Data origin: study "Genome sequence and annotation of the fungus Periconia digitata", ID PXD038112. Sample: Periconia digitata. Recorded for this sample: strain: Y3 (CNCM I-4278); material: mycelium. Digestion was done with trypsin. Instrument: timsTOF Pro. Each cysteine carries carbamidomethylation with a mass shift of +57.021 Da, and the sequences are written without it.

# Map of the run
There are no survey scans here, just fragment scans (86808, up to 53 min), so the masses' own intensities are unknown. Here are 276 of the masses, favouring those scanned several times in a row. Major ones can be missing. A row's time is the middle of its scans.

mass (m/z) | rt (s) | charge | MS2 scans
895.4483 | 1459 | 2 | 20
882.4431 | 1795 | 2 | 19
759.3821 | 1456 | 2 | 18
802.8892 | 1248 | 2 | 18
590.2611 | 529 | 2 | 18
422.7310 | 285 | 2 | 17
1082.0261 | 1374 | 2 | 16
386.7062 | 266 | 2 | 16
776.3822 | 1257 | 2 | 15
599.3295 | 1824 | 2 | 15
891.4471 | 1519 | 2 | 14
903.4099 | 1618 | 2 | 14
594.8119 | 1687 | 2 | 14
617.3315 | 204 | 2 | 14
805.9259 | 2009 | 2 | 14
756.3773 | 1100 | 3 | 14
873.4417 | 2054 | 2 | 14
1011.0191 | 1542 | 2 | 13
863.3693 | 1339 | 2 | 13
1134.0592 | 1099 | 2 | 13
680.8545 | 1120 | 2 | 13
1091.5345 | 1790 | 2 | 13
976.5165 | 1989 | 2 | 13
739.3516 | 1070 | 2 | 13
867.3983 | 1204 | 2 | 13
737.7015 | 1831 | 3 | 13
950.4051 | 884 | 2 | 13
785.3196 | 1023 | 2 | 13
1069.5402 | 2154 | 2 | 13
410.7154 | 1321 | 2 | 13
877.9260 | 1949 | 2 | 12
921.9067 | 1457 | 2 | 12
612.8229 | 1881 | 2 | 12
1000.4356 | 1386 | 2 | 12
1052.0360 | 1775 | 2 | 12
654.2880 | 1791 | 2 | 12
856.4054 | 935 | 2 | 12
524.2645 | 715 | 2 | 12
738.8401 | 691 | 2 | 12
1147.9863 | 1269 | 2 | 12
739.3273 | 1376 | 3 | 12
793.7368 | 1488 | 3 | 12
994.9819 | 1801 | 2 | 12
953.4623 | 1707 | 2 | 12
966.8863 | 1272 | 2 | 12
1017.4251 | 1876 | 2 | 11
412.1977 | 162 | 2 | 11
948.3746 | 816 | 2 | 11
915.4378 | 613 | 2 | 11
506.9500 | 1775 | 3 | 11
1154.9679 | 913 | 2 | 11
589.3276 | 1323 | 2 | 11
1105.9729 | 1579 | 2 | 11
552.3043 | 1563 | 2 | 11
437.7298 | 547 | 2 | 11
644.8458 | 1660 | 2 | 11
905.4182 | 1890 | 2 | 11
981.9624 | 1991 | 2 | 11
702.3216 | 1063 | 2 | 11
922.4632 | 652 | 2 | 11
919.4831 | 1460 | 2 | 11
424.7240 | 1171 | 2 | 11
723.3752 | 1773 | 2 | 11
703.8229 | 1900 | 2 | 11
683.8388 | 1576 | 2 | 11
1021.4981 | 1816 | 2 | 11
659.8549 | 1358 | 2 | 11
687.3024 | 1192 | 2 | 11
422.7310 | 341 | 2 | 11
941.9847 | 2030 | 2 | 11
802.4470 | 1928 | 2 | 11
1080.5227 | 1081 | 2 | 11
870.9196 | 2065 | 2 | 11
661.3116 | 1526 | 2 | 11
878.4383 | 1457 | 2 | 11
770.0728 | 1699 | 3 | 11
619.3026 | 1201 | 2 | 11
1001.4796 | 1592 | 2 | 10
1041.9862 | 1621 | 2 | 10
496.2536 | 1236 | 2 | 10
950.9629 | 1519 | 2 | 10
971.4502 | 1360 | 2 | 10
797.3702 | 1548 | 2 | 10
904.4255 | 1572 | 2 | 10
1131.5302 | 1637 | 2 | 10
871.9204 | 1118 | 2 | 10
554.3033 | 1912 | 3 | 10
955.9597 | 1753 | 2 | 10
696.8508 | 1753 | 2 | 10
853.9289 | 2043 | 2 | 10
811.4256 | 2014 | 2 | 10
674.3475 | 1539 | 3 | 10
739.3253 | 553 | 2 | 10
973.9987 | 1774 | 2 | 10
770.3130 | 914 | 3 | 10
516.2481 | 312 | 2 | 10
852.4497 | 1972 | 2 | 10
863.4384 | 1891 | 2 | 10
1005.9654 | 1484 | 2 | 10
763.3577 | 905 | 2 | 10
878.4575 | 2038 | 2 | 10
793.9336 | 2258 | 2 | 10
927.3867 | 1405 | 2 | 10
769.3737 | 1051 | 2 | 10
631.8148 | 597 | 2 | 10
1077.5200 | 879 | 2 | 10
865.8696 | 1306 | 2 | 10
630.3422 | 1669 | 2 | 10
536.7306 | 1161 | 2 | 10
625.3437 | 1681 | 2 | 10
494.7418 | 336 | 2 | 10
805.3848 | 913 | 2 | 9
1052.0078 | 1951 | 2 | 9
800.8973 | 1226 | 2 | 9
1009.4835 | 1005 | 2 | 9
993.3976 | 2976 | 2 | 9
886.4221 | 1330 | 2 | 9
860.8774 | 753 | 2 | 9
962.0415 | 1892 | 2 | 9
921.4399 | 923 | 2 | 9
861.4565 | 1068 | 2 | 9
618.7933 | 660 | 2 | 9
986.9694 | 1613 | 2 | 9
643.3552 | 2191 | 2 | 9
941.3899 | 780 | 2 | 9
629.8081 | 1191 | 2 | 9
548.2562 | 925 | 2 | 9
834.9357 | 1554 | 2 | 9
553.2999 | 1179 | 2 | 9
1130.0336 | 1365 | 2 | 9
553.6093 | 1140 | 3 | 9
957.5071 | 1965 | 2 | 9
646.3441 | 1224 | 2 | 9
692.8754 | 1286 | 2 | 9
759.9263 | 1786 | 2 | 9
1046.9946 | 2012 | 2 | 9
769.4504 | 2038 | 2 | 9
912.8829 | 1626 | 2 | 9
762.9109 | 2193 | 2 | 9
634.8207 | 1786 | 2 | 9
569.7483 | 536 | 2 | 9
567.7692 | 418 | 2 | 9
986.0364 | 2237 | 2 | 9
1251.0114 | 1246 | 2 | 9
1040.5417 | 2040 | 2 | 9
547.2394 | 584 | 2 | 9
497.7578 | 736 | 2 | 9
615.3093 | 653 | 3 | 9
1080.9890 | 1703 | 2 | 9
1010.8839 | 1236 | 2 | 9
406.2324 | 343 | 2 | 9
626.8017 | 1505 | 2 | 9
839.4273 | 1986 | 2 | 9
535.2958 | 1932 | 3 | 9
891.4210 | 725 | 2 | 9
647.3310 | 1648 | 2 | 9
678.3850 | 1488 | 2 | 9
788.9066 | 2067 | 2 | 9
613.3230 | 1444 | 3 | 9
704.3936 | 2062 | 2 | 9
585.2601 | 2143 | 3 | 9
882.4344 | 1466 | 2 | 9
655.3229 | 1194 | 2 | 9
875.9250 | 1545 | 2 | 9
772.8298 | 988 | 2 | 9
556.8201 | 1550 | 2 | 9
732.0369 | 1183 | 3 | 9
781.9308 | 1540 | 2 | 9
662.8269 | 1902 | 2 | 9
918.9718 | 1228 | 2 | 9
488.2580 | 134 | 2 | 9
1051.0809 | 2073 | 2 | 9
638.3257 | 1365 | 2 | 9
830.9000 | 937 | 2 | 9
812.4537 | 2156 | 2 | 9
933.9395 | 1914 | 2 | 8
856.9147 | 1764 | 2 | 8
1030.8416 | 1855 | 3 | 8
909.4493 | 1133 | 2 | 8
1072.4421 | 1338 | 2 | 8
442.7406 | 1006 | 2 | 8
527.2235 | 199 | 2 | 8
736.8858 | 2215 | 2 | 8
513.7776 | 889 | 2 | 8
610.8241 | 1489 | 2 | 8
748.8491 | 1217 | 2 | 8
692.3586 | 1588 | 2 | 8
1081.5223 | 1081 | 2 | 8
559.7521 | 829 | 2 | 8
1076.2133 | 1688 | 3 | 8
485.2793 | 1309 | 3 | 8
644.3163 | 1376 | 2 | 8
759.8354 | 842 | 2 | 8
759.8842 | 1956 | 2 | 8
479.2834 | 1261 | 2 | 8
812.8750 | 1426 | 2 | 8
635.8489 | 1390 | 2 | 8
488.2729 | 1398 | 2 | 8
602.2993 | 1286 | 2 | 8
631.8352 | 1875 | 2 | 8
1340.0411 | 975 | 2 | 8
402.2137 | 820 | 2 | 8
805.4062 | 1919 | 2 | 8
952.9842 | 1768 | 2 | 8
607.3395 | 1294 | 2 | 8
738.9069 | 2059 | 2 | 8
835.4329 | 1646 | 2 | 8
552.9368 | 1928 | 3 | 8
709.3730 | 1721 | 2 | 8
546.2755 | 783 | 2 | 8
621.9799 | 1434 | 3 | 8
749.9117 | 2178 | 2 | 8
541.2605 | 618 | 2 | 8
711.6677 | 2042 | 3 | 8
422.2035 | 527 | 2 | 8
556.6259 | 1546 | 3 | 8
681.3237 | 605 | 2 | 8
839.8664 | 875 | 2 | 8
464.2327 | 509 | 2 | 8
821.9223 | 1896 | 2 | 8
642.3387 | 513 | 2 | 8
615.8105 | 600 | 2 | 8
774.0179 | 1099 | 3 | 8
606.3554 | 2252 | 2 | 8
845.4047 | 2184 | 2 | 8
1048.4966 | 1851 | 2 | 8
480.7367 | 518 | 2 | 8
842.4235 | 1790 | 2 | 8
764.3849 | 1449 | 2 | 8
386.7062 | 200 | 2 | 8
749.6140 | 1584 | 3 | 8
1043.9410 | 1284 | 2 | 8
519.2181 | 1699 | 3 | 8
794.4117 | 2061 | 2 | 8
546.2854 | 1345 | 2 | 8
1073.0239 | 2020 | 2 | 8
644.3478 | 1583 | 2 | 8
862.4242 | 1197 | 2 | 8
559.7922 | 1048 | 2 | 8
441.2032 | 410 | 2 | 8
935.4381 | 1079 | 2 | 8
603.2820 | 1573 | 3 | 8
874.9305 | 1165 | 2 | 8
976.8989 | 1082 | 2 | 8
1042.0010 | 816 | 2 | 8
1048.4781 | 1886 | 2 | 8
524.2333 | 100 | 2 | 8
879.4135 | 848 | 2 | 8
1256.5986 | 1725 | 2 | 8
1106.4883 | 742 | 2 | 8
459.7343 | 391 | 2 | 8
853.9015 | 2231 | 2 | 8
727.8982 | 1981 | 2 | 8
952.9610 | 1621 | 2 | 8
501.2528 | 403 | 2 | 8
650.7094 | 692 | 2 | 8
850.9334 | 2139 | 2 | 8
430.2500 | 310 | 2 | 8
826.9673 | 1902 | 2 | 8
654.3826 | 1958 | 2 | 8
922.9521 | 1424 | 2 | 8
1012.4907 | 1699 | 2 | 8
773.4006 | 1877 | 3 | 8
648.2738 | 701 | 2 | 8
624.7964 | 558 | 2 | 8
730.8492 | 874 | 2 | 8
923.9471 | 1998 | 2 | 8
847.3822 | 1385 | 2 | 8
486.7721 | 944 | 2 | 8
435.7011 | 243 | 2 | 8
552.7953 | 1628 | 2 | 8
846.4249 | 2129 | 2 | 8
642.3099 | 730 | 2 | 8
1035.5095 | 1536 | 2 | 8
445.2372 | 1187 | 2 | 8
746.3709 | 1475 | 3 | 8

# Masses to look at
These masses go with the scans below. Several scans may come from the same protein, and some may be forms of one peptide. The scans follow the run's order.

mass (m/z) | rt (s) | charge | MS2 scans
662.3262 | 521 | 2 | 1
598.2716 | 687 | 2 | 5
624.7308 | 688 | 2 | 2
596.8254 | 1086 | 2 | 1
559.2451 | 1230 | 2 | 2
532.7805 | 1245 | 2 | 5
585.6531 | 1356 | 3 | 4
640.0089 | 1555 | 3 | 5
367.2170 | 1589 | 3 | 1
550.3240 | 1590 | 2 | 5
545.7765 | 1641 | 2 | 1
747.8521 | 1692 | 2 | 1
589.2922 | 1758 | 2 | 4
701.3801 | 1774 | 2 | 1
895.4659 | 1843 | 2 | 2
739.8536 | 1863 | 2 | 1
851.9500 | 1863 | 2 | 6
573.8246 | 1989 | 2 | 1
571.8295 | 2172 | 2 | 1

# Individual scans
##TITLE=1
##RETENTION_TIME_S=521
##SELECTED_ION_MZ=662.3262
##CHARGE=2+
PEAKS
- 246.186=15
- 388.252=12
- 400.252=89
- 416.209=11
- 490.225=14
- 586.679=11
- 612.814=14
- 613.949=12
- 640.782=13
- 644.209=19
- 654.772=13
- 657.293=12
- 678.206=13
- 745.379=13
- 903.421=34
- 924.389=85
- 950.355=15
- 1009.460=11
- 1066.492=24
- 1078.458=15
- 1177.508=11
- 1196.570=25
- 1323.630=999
Peptide call: KEYSATEDPGVK (90%)
Protein: Transaldolase (PDIGIT_LOCUS14027, A0A9W4UTG1)
Peak annotations: 246.186 (y2), 400.252 (y4), 490.225 (b4-H2O), 745.379 (y7), 903.421 (y9), 924.389 (b8), 1066.492 (y10), 1078.458 (b10), 1177.508 (b11), 1323.630 (p)

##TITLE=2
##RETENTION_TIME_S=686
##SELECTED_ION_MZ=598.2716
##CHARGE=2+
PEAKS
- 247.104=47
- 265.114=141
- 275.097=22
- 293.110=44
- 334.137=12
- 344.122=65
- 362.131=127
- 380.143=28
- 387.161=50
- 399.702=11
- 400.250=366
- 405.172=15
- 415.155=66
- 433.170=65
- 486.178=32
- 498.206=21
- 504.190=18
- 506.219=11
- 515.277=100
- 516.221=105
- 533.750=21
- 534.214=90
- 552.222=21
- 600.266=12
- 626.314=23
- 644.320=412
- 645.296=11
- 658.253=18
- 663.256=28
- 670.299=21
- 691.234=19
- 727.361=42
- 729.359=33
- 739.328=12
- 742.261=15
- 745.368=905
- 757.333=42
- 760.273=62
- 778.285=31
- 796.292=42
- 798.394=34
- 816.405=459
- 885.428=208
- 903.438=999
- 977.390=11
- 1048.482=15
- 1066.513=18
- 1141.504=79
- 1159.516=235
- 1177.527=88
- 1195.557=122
Relative to scan 1, this peptide measures about 128.11 Da lighter. The peaks in common include that scan's y4, y7, y9 and y10. Moved by the same mass: that scan's b8 to 796.292 (b7 here).
Peptide call: EYSATEDPGVK (99%)
Protein: Transaldolase (PDIGIT_LOCUS14027, A0A9W4UTG1)
Peak annotations: 265.114 (a2), 275.097 (b2-H2O), 293.110 (b2), 362.131 (b3-H2O), 380.143 (b3), 399.702 (y8-H2O^2), 400.250 (y4), 433.170 (b4-H2O), 515.277 (y5), 533.750 (y10^2), 534.214 (b5-H2O), 552.222 (b5), 626.314 (y6-H2O), 644.320 (y6), 663.256 (b6-H2O), 727.361 (y7-H2O), 745.368 (y7), 778.285 (b7-H2O), 796.292 (b7), 798.394 (y8-H2O), 816.405 (y8), 885.428 (y9-H2O), 903.438 (y9), 1048.482 (y10-H2O), 1066.513 (y10)

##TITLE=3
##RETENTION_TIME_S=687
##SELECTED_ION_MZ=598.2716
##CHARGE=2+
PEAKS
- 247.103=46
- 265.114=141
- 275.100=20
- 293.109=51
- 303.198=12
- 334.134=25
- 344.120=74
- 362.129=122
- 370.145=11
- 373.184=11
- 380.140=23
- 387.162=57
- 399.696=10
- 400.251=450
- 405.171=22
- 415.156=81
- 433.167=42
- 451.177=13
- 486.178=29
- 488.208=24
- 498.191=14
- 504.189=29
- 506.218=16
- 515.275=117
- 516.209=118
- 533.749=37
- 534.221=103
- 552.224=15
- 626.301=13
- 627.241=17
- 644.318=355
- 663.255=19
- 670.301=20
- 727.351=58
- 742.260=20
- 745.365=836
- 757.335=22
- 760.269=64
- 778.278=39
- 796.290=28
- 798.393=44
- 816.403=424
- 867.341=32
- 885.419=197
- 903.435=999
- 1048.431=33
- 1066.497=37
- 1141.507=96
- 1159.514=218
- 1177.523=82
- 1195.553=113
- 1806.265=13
Same precursor as scan 2 and at about the same time. The peaks in common include that scan's y4, y5, y6, y7, y8, y9, y10 and y10^2.
Peptide call: EYSATEDPGVK (99%)
Protein: Transaldolase (PDIGIT_LOCUS14027, A0A9W4UTG1)
Peak annotations: 265.114 (a2), 275.100 (b2-H2O), 293.109 (b2), 303.198 (y3), 362.129 (b3-H2O), 373.184 (y7^2), 380.140 (b3), 399.696 (y8-H2O^2), 400.251 (y4), 433.167 (b4-H2O), 451.177 (b4), 515.275 (y5), 533.749 (y10^2), 552.224 (b5), 626.301 (y6-H2O), 644.318 (y6), 663.255 (b6-H2O), 727.351 (y7-H2O), 745.365 (y7), 778.278 (b7-H2O), 796.290 (b7), 798.393 (y8-H2O), 816.403 (y8), 885.419 (y9-H2O), 903.435 (y9), 1066.497 (y10)

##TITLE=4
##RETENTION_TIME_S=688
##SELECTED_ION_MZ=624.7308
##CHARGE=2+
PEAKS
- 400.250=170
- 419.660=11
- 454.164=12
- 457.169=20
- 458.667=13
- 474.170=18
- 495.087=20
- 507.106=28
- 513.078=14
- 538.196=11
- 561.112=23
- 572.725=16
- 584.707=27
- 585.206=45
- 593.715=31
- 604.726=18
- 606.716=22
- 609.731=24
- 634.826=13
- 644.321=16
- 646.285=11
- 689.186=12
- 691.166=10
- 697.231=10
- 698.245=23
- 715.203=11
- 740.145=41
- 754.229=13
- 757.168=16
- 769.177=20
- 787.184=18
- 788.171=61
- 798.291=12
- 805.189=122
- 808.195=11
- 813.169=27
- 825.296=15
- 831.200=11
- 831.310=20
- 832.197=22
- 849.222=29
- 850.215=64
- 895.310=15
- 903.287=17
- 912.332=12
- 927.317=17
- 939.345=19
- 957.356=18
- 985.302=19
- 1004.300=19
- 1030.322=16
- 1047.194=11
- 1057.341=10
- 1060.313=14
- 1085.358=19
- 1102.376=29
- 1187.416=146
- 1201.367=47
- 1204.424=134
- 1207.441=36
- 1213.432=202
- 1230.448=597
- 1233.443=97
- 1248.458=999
Peptide call: no reliable match

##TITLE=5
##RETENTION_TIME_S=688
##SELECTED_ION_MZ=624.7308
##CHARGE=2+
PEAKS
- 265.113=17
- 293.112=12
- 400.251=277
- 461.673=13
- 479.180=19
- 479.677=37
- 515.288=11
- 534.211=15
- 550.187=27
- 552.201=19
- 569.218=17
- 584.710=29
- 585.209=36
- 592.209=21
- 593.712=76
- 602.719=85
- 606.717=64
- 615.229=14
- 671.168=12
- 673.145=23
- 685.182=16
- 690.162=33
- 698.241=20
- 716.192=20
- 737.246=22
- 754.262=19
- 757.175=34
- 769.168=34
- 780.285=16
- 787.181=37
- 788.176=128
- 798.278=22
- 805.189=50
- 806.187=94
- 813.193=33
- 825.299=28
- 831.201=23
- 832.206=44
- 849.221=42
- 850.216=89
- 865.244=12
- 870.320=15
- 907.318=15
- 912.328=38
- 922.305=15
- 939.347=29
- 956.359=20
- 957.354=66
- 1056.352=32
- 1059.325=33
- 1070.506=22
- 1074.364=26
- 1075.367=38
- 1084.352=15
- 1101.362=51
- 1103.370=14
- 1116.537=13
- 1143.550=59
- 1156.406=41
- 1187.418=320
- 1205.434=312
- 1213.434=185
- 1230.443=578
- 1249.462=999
Peptide call: EYSATEDPGVK and an iron(III) ion in place of three protons (+52.911 Da), position not fixed by the fragments (40%)
Protein: Transaldolase (PDIGIT_LOCUS14027, A0A9W4UTG1), if the peptide is right
Peak annotations: 265.113 (a2), 293.112 (b2), 400.251 (y4), 515.288 (y5), 534.211 (b5-H2O), 780.285 (y7-H2O), 798.278 (y7), 831.201 (b7-H2O), 849.221 (b7), 956.359 (y9), 1084.352 (b10-H2O)

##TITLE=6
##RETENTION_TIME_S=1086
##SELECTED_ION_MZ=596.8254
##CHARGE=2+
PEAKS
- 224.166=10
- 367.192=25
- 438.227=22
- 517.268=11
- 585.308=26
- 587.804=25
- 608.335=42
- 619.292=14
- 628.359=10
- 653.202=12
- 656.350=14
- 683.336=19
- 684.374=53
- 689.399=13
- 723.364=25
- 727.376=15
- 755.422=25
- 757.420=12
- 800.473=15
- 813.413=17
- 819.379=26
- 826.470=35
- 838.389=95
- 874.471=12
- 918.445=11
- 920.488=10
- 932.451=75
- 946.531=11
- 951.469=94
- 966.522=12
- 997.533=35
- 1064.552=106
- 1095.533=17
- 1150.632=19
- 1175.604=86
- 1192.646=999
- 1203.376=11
Peptide call: KLIDDAVAYGK (99%)
Protein: Transaldolase (PDIGIT_LOCUS14027, A0A9W4UTG1)
Peak annotations: 367.192 (y3), 438.227 (y4), 585.308 (b5), 608.335 (y6), 628.359 (a6), 656.350 (b6), 723.364 (y7), 755.422 (b7), 826.470 (b8), 838.389 (y8), 951.469 (y9), 1064.552 (y10), 1192.646 (p)

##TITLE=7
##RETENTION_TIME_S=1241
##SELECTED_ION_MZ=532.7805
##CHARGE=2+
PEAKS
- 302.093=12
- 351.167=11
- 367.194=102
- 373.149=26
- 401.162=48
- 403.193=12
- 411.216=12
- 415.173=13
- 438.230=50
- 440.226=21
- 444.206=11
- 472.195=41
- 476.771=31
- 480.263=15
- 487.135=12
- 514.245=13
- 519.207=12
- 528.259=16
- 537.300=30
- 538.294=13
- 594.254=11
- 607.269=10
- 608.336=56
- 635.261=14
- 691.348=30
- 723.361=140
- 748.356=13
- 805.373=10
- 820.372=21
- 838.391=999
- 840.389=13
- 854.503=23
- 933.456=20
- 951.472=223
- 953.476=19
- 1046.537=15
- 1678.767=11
Against scan 6, the neutral mass is about 128.09 Da lighter. The peaks in common include that scan's y3, y4, y6, y7, y8 and y9. Shifted by that mass: that scan's b6 to 528.259 (b5 here).
Peptide call: LIDDAVAYGK (99%)
Protein: Transaldolase (PDIGIT_LOCUS14027, A0A9W4UTG1)
Peak annotations: 367.194 (y3), 401.162 (internal DDAV), 438.230 (y4), 528.259 (b5), 537.300 (y5), 608.336 (y6), 723.361 (y7), 820.372 (y8-H2O), 838.391 (y8), 933.456 (y9-H2O), 951.472 (y9)

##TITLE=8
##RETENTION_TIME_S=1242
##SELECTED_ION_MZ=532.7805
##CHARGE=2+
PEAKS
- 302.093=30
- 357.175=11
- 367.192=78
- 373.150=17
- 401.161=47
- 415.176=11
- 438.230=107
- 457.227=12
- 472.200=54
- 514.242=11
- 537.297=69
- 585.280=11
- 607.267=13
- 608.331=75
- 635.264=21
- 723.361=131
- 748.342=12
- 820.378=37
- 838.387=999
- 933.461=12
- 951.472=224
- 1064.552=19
The same precursor as scan 7 and at about the same time. Recurring here: that scan's y3, y4, y5, y6, y7, y8 and y9.
Peptide call: LIDDAVAYGK (99%)
Protein: Transaldolase (PDIGIT_LOCUS14027, A0A9W4UTG1)
Peak annotations: 302.093 (internal DDA), 357.175 (internal DAVA), 367.192 (y3), 401.161 (internal DDAV), 415.176 (internal IDDA), 438.230 (y4), 457.227 (b4), 537.297 (y5), 608.331 (y6), 723.361 (y7), 820.378 (y8-H2O), 838.387 (y8), 933.461 (y9-H2O), 951.472 (y9), 1064.552 (p)

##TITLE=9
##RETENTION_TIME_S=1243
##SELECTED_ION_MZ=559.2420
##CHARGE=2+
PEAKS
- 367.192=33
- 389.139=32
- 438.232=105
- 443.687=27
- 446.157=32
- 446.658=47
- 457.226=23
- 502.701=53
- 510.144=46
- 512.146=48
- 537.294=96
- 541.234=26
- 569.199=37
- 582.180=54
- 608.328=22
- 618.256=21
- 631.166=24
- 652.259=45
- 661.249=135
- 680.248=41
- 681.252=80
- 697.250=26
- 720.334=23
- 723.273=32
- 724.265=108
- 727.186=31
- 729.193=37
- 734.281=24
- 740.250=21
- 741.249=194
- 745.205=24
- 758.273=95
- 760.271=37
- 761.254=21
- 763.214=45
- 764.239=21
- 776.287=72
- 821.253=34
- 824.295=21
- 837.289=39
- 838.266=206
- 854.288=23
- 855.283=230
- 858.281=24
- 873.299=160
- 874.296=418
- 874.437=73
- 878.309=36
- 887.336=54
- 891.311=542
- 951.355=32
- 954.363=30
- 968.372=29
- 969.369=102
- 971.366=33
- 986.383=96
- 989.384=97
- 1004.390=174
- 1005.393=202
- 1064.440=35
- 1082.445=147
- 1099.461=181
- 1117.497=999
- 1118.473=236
Compared with scan 7, this peptide measures about 52.92 Da heavier. Recurring here: that scan's y3, y4 and y5. Shifted by that mass: that scan's y7 to 776.287, y8 to 891.311, y9 to 1004.390.
Peptide call: LIDDAVAYGK + an iron(III) ion in place of three protons (+52.911 Da) (site open) (90%)
Protein: Transaldolase (PDIGIT_LOCUS14027, A0A9W4UTG1)
Peak annotations: 367.192 (y3), 438.232 (y4), 446.157 (y8^2), 502.701 (y9^2), 510.144 (b4), 537.294 (y5), 680.248 (b6), 758.273 (y7-H2O), 776.287 (y7), 873.299 (y8-H2O), 874.296 (y8-NH3), 891.311 (y8), 971.366 (b9), 986.383 (y9-H2O), 1004.390 (y9), 1005.393 (y9 isotope)

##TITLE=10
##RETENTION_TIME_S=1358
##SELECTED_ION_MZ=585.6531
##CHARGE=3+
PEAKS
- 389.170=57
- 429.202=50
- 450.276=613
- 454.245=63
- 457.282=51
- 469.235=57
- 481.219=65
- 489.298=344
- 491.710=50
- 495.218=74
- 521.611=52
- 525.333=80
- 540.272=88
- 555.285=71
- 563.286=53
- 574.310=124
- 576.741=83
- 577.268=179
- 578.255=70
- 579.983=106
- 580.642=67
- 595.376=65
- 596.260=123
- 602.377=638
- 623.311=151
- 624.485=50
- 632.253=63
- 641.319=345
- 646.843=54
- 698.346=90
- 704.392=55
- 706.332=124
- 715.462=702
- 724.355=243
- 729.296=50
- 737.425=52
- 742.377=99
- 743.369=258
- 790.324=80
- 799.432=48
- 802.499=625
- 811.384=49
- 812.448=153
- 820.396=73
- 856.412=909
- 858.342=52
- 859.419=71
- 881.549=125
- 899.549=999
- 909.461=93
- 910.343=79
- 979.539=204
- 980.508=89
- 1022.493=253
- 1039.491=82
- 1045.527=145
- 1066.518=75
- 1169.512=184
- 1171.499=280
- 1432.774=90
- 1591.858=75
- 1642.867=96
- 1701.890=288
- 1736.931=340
Peptide call: KPQDATTNPSLILAASK (99%)
Protein: Transaldolase (PDIGIT_LOCUS14027, A0A9W4UTG1)
Peak annotations: 450.276 (y9^2), 469.235 (b4), 489.298 (y5), 540.272 (b5), 579.983 (p-NH3^3), 595.376 (internal PSLILA), 602.377 (y6), 623.311 (b6-H2O), 641.319 (b6), 715.462 (y7), 724.355 (b7-H2O), 742.377 (b7), 802.499 (y8), 856.412 (b8), 881.549 (y9-H2O), 899.549 (y9), 1022.493 (b10-H2O), 1432.774 (b14-H2O)

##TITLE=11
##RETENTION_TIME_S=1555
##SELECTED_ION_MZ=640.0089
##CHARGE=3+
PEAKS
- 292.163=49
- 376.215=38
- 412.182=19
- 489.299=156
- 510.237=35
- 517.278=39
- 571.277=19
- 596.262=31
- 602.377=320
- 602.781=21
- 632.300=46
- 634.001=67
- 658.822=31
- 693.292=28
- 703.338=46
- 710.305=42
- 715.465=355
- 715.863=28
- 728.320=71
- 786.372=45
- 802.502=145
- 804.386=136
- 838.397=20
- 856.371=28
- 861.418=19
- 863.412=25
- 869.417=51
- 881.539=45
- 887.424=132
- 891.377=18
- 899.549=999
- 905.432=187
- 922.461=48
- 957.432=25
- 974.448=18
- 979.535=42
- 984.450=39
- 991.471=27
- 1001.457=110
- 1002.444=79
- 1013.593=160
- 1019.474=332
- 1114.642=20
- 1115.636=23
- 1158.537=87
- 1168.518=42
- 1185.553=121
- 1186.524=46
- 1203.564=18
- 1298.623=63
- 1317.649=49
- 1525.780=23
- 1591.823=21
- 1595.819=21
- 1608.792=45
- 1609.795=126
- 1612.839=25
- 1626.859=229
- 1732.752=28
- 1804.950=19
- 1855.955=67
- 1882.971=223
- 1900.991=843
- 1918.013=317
Compared with scan 10, the neutral mass is about 163.07 Da heavier. Recurring here: that scan's y5, y6, y7, y8 and y9. Moved by the same mass: scan 10's b4 to 632.300 (b5 here), b5 to 703.338 (b6 here), b6 to 804.386 (b7 here), b7 to 905.432 (b8 here), b8 to 1019.474 (b9 here).
Peptide call: YKPQDATTNPSLILAASK (99%)
Protein: Transaldolase (PDIGIT_LOCUS14027, A0A9W4UTG1)
Peak annotations: 292.163 (b2), 376.215 (y4), 412.182 (internal PQDA), 489.299 (y5), 510.237 (b9^2), 517.278 (b4), 602.377 (y6), 632.300 (b5), 634.001 (p-H2O^3), 658.822 (b12^2), 703.338 (b6), 715.465 (y7), 786.372 (b7-H2O), 802.502 (y8), 804.386 (b7), 881.539 (y9-H2O), 887.424 (b8-H2O), 899.549 (y9), 905.432 (b8), 1001.457 (b9-H2O), 1002.444 (b9-NH3), 1013.593 (y10), 1019.474 (b9), 1114.642 (y11), 1115.636 (y11 isotope), 1185.553 (b11-H2O), 1186.524 (b11-NH3), 1203.564 (b11), 1298.623 (b12-H2O), 1525.780 (b14-NH3), 1595.819 (b15-H2O), 1626.859 (y16), 1918.013 (p)

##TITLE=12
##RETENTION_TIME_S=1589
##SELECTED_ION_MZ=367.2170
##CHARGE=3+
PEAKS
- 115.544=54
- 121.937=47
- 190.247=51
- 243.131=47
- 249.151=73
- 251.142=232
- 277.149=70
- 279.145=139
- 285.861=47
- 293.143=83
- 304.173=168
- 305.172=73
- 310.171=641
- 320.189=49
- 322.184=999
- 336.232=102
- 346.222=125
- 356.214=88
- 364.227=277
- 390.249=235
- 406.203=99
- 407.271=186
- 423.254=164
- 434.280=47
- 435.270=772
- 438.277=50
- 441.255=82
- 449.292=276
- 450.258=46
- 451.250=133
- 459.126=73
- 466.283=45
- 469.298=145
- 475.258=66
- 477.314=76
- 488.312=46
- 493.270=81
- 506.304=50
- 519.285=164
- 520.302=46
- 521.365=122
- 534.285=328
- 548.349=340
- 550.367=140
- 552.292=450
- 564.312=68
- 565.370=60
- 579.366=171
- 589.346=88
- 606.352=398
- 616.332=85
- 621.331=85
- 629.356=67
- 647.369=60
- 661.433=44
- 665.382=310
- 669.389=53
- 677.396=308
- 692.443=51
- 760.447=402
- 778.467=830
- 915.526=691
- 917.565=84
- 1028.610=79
Peptide call: ALHIIELYK (99%)
Protein: Transaldolase (PDIGIT_LOCUS14027, A0A9W4UTG1)
Peak annotations: 243.131 (internal IE), 293.143 (y2-NH3), 304.173 (b3-H2O), 310.171 (y2), 322.184 (b3), 356.214 (internal IIE), 407.271 (a4), 423.254 (y3), 435.270 (b4), 469.298 (internal IIEL), 477.314 (internal LHII), 493.270 (internal HIIE), 506.304 (y8-NH3^2), 534.285 (y4-H2O), 548.349 (b5), 552.292 (y4), 647.369 (y5-H2O), 665.382 (y5), 677.396 (b6), 760.447 (y6-H2O), 778.467 (y6), 915.526 (y7), 1028.610 (y8)

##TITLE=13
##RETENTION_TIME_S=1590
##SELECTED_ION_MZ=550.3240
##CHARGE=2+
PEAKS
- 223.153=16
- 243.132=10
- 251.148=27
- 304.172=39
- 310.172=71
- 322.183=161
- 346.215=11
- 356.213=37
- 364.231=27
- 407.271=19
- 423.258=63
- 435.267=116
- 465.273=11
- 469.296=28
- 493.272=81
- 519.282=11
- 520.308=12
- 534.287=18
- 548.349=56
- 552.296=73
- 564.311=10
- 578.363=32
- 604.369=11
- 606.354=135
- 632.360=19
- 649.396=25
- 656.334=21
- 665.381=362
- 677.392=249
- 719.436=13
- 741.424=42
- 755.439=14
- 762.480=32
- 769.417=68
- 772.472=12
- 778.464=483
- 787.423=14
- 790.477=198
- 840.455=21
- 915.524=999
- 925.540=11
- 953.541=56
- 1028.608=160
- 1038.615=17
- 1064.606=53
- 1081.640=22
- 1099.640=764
The same neutral mass as scan 12, in a different charge state and at about the same time. The peaks in common include scan 12's b6, y2, y3, y4, y5, y6, y7 and y8.
Peptide call: ALHIIELYK (99%)
Protein: Transaldolase (PDIGIT_LOCUS14027, A0A9W4UTG1)
Peak annotations: 223.153 (internal LH-CO), 243.132 (internal IE), 251.148 (internal LH), 304.172 (b3-H2O), 310.172 (y2), 322.183 (b3), 356.213 (internal IIE), 364.231 (internal LHI), 407.271 (a4), 423.258 (y3), 435.267 (b4), 469.296 (internal IIEL), 493.272 (internal HIIE), 534.287 (y4-H2O), 548.349 (b5), 552.296 (y4), 649.396 (a6), 665.381 (y5), 677.392 (b6), 762.480 (a7), 772.472 (b7-H2O), 778.464 (y6), 790.477 (b7), 915.524 (y7), 925.540 (a8), 953.541 (b8), 1028.608 (y8), 1099.640 (p)

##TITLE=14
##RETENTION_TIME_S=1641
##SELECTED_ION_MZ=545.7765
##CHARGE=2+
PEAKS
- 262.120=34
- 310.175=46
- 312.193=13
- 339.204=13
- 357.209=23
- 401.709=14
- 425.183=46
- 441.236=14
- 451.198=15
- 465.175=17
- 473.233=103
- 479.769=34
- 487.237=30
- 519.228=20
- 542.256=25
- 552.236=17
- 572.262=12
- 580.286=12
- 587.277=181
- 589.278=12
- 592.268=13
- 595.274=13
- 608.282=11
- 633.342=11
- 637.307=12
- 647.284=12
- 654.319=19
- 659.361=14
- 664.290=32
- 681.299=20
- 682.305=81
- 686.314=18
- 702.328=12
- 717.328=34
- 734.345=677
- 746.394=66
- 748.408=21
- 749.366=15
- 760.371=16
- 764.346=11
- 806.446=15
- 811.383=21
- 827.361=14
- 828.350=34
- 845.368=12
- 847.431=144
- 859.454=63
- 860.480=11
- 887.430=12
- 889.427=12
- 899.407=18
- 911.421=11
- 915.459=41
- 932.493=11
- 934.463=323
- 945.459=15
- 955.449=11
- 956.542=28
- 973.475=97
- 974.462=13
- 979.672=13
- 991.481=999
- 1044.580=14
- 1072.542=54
Peptide call: VGSIFNYYK (99%)
Protein: Transaldolase (PDIGIT_LOCUS14027, A0A9W4UTG1)
Peak annotations: 310.175 (y2), 339.204 (b4-H2O), 357.209 (b4), 473.233 (y3), 487.237 (y8-H2O^2), 587.277 (y4), 717.328 (y5-NH3), 734.345 (y5), 764.346 (b7-NH3), 847.431 (y6), 934.463 (y7), 973.475 (y8-H2O), 974.462 (y8-NH3), 991.481 (y8)

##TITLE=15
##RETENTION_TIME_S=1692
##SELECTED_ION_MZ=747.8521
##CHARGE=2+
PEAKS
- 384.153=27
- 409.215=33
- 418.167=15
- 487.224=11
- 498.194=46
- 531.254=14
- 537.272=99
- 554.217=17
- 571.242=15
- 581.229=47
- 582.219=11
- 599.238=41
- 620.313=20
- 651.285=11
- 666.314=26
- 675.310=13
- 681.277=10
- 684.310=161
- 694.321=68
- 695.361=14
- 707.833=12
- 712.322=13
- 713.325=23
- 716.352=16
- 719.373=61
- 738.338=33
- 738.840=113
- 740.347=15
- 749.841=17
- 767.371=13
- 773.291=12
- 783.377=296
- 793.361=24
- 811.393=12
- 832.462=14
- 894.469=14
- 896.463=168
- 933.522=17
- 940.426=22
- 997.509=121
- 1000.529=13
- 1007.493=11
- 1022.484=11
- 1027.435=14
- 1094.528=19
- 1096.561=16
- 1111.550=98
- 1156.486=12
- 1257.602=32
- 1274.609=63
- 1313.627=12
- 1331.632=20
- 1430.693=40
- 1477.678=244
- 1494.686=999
Peptide call: YGYNTIVM[+15.9949]GASFR (99%)
Protein: Transaldolase (PDIGIT_LOCUS14027, A0A9W4UTG1)
Peak annotations: 384.153 (b3), 409.215 (y3), 498.194 (b4), 537.272 (y5), 581.229 (b5-H2O), 582.219 (b5-NH3), 599.238 (b5), 620.313 (y6-CH4SO), 666.314 (y12^2), 684.310 (y6), 694.321 (b6-H2O), 712.322 (b6), 738.840 (p-H2O^2), 783.377 (y7), 811.393 (b7), 832.462 (y8-CH4SO), 896.463 (y8), 940.426 (b8-H2O), 997.509 (y9), 1022.484 (b10-CH4SO), 1094.528 (y10-NH3), 1111.550 (y10), 1156.486 (b11-NH3), 1274.609 (y11), 1313.627 (y12-H2O), 1331.632 (y12), 1494.686 (p)

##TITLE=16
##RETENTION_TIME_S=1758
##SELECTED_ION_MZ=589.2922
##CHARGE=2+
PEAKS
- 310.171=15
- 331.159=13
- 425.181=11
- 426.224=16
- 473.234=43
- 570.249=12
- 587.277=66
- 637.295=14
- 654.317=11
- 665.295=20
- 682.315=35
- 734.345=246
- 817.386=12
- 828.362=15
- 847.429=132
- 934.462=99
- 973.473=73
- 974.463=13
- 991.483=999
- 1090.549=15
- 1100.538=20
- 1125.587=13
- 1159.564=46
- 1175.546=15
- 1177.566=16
Relative to scan 14, the neutral mass is about 87.03 Da heavier. The peaks in common include scan 14's y2, y3, y4, y5, y6, y7 and y8.
Peptide call: SVGSIFNYYK (99%)
Protein: Transaldolase (PDIGIT_LOCUS14027, A0A9W4UTG1)
Peak annotations: 310.171 (y2), 331.159 (b4), 425.181 (internal FNY), 473.234 (y3), 570.249 (y4-NH3), 587.277 (y4), 734.345 (y5), 847.429 (y6), 934.462 (y7), 973.473 (y8-H2O), 974.463 (y8-NH3), 991.483 (y8), 1090.549 (y9)

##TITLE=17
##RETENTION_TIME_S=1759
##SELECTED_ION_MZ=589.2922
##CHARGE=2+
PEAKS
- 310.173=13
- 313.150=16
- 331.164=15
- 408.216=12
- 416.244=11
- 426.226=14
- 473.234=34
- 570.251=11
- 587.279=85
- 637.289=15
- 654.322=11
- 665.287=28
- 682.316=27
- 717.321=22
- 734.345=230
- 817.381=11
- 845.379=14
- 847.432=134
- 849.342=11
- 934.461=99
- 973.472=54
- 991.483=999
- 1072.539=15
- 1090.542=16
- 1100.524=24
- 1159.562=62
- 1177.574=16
The same precursor as scan 16 and at about the same time. Recurring here: scan 16's y2, y3, y4, y5, y6, y7, y8 and y9.
Peptide call: SVGSIFNYYK (99%)
Protein: Transaldolase (PDIGIT_LOCUS14027, A0A9W4UTG1)
Peak annotations: 310.173 (y2), 313.150 (b4-H2O), 331.164 (b4), 426.226 (b5-H2O), 473.234 (y3), 570.251 (y4-NH3), 587.279 (y4), 717.321 (y5-NH3), 734.345 (y5), 847.432 (y6), 934.461 (y7), 973.472 (y8-H2O), 991.483 (y8), 1072.539 (y9-H2O), 1090.542 (y9), 1177.574 (p)

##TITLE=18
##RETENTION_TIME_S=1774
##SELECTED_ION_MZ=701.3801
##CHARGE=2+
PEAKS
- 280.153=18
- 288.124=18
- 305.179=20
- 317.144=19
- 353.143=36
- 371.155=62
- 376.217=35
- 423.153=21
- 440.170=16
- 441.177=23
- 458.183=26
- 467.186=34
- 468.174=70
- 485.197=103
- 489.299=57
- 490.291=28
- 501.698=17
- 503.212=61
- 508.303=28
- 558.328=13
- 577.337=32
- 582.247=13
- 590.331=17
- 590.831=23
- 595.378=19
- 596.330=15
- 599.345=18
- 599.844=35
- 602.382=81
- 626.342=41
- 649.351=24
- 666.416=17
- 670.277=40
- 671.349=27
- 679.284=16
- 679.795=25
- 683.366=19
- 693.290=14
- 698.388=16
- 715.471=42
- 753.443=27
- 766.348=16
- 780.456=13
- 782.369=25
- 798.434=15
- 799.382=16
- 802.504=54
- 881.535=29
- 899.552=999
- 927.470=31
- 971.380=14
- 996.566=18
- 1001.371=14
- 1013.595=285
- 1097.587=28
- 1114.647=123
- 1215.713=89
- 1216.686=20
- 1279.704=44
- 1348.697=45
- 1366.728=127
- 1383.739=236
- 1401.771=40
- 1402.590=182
Relative to scan 10, the neutral mass is about 353.19 Da lighter. Shared peaks include that scan's y5, y6, y7, y8 and y9. Shifted by that mass: scan 10's b6 to 288.124 (b3 here), b8 to 503.212 (b5 here).
Peptide call: DATTNPSLILAASK (99%)
Protein: Transaldolase (PDIGIT_LOCUS14027, A0A9W4UTG1)
Peak annotations: 288.124 (b3), 305.179 (y3), 317.144 (internal TTN), 371.155 (b4-H2O), 376.217 (y4), 485.197 (b5-H2O), 489.299 (y5), 503.212 (b5), 582.247 (b6-H2O), 595.378 (internal PSLILA), 599.345 (y12-H2O^2), 599.844 (y12-NH3^2), 602.382 (y6), 670.277 (b7-NH3), 715.471 (y7), 782.369 (b8-H2O), 802.504 (y8), 881.535 (y9-H2O), 899.552 (y9), 996.566 (y10-NH3), 1013.595 (y10), 1097.587 (b11), 1114.647 (y11), 1215.713 (y12)

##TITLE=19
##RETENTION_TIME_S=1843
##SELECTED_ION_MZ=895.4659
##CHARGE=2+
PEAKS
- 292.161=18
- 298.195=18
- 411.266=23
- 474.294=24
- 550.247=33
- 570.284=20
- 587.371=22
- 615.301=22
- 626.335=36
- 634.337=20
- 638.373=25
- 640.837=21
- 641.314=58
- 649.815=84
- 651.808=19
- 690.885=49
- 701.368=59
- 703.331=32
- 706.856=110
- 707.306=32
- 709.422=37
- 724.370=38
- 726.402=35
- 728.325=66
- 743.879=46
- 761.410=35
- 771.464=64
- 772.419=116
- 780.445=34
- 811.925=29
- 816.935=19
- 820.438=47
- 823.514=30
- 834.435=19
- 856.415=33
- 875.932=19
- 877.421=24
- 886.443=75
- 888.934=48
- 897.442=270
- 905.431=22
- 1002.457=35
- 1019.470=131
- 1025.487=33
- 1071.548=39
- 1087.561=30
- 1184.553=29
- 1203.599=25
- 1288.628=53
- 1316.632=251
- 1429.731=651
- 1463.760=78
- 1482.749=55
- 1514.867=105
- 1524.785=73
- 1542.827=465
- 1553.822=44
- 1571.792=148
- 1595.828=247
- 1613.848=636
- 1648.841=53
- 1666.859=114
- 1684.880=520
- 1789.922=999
Compared with scan 11, this peptide measures about 128.09 Da lighter. The peaks in common include scan 11's b2, b6, b8 and b9. Moved by the same mass: that scan's y6 to 474.294 (y5 here), y7 to 587.371 (y6 here), y9 to 771.464 (y8 here).
Peptide call: YKPQDATTNPSLILAAS (99%)
Protein: Transaldolase (PDIGIT_LOCUS14027, A0A9W4UTG1)
Peak annotations: 292.161 (b2), 474.294 (y5), 550.247 (b10-NH3^2), 587.371 (y6), 649.815 (b12-H2O^2), 703.331 (b6), 706.856 (b13-NH3^2), 771.464 (y8), 834.435 (b16-NH3^2), 886.443 (p-H2O^2), 905.431 (b8), 1002.457 (b9-NH3), 1019.470 (b9), 1316.632 (b12), 1429.731 (b13), 1524.785 (b14-H2O), 1542.827 (b14), 1595.828 (b15-H2O), 1613.848 (b15), 1666.859 (b16-H2O), 1684.880 (b16), 1789.922 (p)

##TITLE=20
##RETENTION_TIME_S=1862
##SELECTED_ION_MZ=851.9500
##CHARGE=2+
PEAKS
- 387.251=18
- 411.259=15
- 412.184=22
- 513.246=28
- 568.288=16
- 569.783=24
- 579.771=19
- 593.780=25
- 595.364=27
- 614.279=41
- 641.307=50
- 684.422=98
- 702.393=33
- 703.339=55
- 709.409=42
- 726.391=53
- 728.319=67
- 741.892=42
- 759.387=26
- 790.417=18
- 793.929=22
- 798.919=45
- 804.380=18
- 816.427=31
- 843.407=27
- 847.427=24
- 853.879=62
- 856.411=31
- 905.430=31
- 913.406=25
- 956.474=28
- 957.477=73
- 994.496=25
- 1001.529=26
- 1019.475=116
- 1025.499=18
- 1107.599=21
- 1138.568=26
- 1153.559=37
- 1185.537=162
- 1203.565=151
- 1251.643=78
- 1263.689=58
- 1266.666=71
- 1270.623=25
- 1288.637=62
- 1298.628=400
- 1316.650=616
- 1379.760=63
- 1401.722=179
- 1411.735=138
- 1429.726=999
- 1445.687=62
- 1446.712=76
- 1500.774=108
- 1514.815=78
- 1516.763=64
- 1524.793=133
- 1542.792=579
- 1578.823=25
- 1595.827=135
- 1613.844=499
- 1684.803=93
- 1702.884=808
Compared with scan 19, this peptide measures about 87.03 Da lighter. Shared peaks include that scan's b6, b8, b9, b12, b13 and b15. Moved by the same mass: that scan's y8 to 684.422 (y7 here).
Peptide call: YKPQDATTNPSLILAA (99%)
Protein: Transaldolase (PDIGIT_LOCUS14027, A0A9W4UTG1)
Peak annotations: 387.251 (y4), 411.259 (internal PSLI), 593.780 (b11-NH3^2), 614.279 (b5-H2O), 684.422 (y7), 703.339 (b6), 798.919 (b15-NH3^2), 804.380 (b7), 905.430 (b8), 1019.475 (b9), 1185.537 (b11-H2O), 1203.565 (b11), 1298.628 (b12-H2O), 1316.650 (b12), 1401.722 (a13), 1411.735 (y14), 1429.726 (b13), 1514.815 (a14), 1524.793 (b14-H2O), 1542.792 (b14), 1595.827 (b15-H2O), 1613.844 (b15), 1702.884 (p)

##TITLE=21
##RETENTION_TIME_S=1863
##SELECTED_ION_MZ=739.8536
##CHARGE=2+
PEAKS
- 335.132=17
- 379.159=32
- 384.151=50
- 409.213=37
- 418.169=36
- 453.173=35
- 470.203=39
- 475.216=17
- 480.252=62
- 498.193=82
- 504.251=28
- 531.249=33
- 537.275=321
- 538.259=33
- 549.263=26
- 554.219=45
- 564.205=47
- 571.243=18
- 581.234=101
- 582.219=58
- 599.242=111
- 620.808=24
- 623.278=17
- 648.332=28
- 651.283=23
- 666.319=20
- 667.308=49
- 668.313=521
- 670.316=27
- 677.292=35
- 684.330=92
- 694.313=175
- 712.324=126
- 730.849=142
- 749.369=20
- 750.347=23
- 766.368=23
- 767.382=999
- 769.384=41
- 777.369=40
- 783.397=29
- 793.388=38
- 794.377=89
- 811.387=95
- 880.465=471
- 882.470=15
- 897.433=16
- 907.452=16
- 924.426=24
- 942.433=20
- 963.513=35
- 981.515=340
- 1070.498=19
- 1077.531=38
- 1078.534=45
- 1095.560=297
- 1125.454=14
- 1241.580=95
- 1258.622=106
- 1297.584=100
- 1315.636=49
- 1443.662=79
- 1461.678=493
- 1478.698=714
Against scan 15, the neutral mass is about 16.00 Da lighter. Shared peaks include scan 15's b3, b4, b5, b6, b7, y3 and y5. Moved by the same mass: that scan's y6 to 668.313, y7 to 767.382, y8 to 880.465, y9 to 981.515, y10 to 1095.560.
Peptide call: YGYNTIVMGASFR (99%)
Protein: Transaldolase (PDIGIT_LOCUS14027, A0A9W4UTG1)
Peak annotations: 335.132 (internal GYN), 379.159 (internal YNT), 384.151 (b3), 409.213 (y3), 470.203 (a4), 480.252 (y4), 498.193 (b4), 537.275 (y5), 571.243 (a5), 581.234 (b5-H2O), 582.219 (b5-NH3), 599.242 (b5), 620.808 (y11-H2O^2), 651.283 (y6-NH3), 668.313 (y6), 684.330 (a6), 694.313 (b6-H2O), 712.324 (b6), 730.849 (p-H2O^2), 749.369 (y7-H2O), 750.347 (y7-NH3), 767.382 (y7), 783.397 (a7), 793.388 (b7-H2O), 794.377 (b7-NH3), 811.387 (b7), 880.465 (y8), 924.426 (b8-H2O), 942.433 (b8), 963.513 (y9-H2O), 981.515 (y9), 1070.498 (b10), 1077.531 (y10-H2O), 1078.534 (y10-NH3), 1095.560 (y10), 1241.580 (y11-NH3), 1258.622 (y11), 1315.636 (y12), 1478.698 (p)

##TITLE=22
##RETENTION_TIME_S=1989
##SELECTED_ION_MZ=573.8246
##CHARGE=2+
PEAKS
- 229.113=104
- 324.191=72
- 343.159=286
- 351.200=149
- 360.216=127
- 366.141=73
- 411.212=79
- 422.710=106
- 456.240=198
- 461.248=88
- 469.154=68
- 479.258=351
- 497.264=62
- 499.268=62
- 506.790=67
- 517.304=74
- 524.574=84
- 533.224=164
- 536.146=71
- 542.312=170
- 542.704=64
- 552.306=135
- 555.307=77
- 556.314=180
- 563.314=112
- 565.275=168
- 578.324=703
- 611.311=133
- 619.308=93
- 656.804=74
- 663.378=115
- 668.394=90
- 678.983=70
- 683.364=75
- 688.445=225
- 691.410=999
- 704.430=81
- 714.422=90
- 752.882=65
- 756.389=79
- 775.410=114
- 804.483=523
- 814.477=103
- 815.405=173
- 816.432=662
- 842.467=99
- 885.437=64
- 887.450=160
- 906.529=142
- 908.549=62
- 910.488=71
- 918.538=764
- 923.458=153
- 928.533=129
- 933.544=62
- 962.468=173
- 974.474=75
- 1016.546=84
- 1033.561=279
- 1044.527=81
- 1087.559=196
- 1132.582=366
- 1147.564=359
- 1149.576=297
Peptide call: LDNLLVQFGK (99%)
Protein: Transaldolase (PDIGIT_LOCUS14027, A0A9W4UTG1)
Peak annotations: 343.159 (b3), 351.200 (y3), 456.240 (b4), 461.248 (y4-H2O), 479.258 (y4), 578.324 (y5), 668.394 (b6), 691.410 (y6), 918.538 (y8), 1033.561 (y9)

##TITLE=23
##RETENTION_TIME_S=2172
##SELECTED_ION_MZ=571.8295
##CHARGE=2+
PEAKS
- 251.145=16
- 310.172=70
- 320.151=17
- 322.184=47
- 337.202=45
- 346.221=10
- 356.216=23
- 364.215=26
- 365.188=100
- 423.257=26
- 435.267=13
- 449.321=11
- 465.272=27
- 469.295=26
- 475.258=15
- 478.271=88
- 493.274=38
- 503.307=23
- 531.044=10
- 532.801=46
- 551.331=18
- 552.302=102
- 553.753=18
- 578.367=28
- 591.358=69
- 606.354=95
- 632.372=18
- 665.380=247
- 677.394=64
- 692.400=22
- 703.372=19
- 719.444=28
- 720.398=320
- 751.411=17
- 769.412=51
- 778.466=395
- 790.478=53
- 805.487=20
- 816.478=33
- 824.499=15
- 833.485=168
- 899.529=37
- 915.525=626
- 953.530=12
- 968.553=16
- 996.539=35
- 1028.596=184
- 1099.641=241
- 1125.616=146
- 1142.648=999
Against scan 13, the neutral mass is about 43.01 Da heavier. Shared peaks include that scan's y2, y3, y4, y5, y6, y7 and y8. Shifted by that mass: that scan's b3 to 365.188, b4 to 478.271, b5 to 591.358, b6 to 720.398, b7 to 833.485.
Peptide call: [+43.0058]-ALHIIELYK (75%)
Protein: Transaldolase (PDIGIT_LOCUS14027, A0A9W4UTG1), if the peptide is right
Peak annotations: 310.172 (y2), 337.202 (a3), 356.216 (internal IIE), 365.188 (b3), 423.257 (y3), 469.295 (internal IIEL), 478.271 (b4), 493.274 (internal HIIE), 552.302 (y4), 591.358 (b5), 665.380 (y5), 692.400 (a6), 720.398 (b6), 778.466 (y6), 805.487 (a7), 833.485 (b7), 915.525 (y7), 968.553 (a8), 996.539 (b8), 1028.596 (y8), 1142.648 (p)

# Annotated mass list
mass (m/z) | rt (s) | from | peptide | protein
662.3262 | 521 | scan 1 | KEYSATEDPGVK | Transaldolase (A0A9W4UTG1)
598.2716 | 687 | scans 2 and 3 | EYSATEDPGVK | Transaldolase (A0A9W4UTG1)
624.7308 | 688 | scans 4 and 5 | EYSATEDPGVK with an iron(III) ion in place of three protons (+52.911 Da); the site is not settled (only a guess) | Transaldolase (A0A9W4UTG1), if the peptide is right
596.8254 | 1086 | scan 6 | KLIDDAVAYGK | Transaldolase (A0A9W4UTG1)
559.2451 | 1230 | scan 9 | LIDDAVAYGK and an iron(III) ion in place of three protons (+52.911 Da), position not fixed by the fragments | Transaldolase (A0A9W4UTG1)
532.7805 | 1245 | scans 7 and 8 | LIDDAVAYGK | Transaldolase (A0A9W4UTG1)
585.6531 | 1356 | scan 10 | KPQDATTNPSLILAASK | Transaldolase (A0A9W4UTG1)
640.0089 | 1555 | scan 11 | YKPQDATTNPSLILAASK | Transaldolase (A0A9W4UTG1)
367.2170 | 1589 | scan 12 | ALHIIELYK | Transaldolase (A0A9W4UTG1)
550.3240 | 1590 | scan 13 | ALHIIELYK | Transaldolase (A0A9W4UTG1)
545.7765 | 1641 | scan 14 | VGSIFNYYK | Transaldolase (A0A9W4UTG1)
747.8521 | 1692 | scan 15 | YGYNTIVM[+15.9949]GASFR | Transaldolase (A0A9W4UTG1)
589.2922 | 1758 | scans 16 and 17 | SVGSIFNYYK | Transaldolase (A0A9W4UTG1)
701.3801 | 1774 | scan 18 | DATTNPSLILAASK | Transaldolase (A0A9W4UTG1)
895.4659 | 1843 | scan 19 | YKPQDATTNPSLILAAS | Transaldolase (A0A9W4UTG1)
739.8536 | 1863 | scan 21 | YGYNTIVMGASFR | Transaldolase (A0A9W4UTG1)
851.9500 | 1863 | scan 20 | YKPQDATTNPSLILAA | Transaldolase (A0A9W4UTG1)
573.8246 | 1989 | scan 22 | LDNLLVQFGK | Transaldolase (A0A9W4UTG1)
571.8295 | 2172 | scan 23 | [+43.0058]-ALHIIELYK (uncertain) | Transaldolase (A0A9W4UTG1), if the peptide is right

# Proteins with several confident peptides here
- Scans 1, 2, 3, 6, 7, 8, 9, 10, 11, 12, 13, 14, 15, 16, 17, 18, 19, 20, 21 and 22: 14 peptides of Transaldolase (PDIGIT_LOCUS14027, A0A9W4UTG1). These scans cover residues 28-45, 51-61, 75-84, 113-121, 194-215 and 217-229 of its 324 residues. Scans 5 and 23 may belong here too.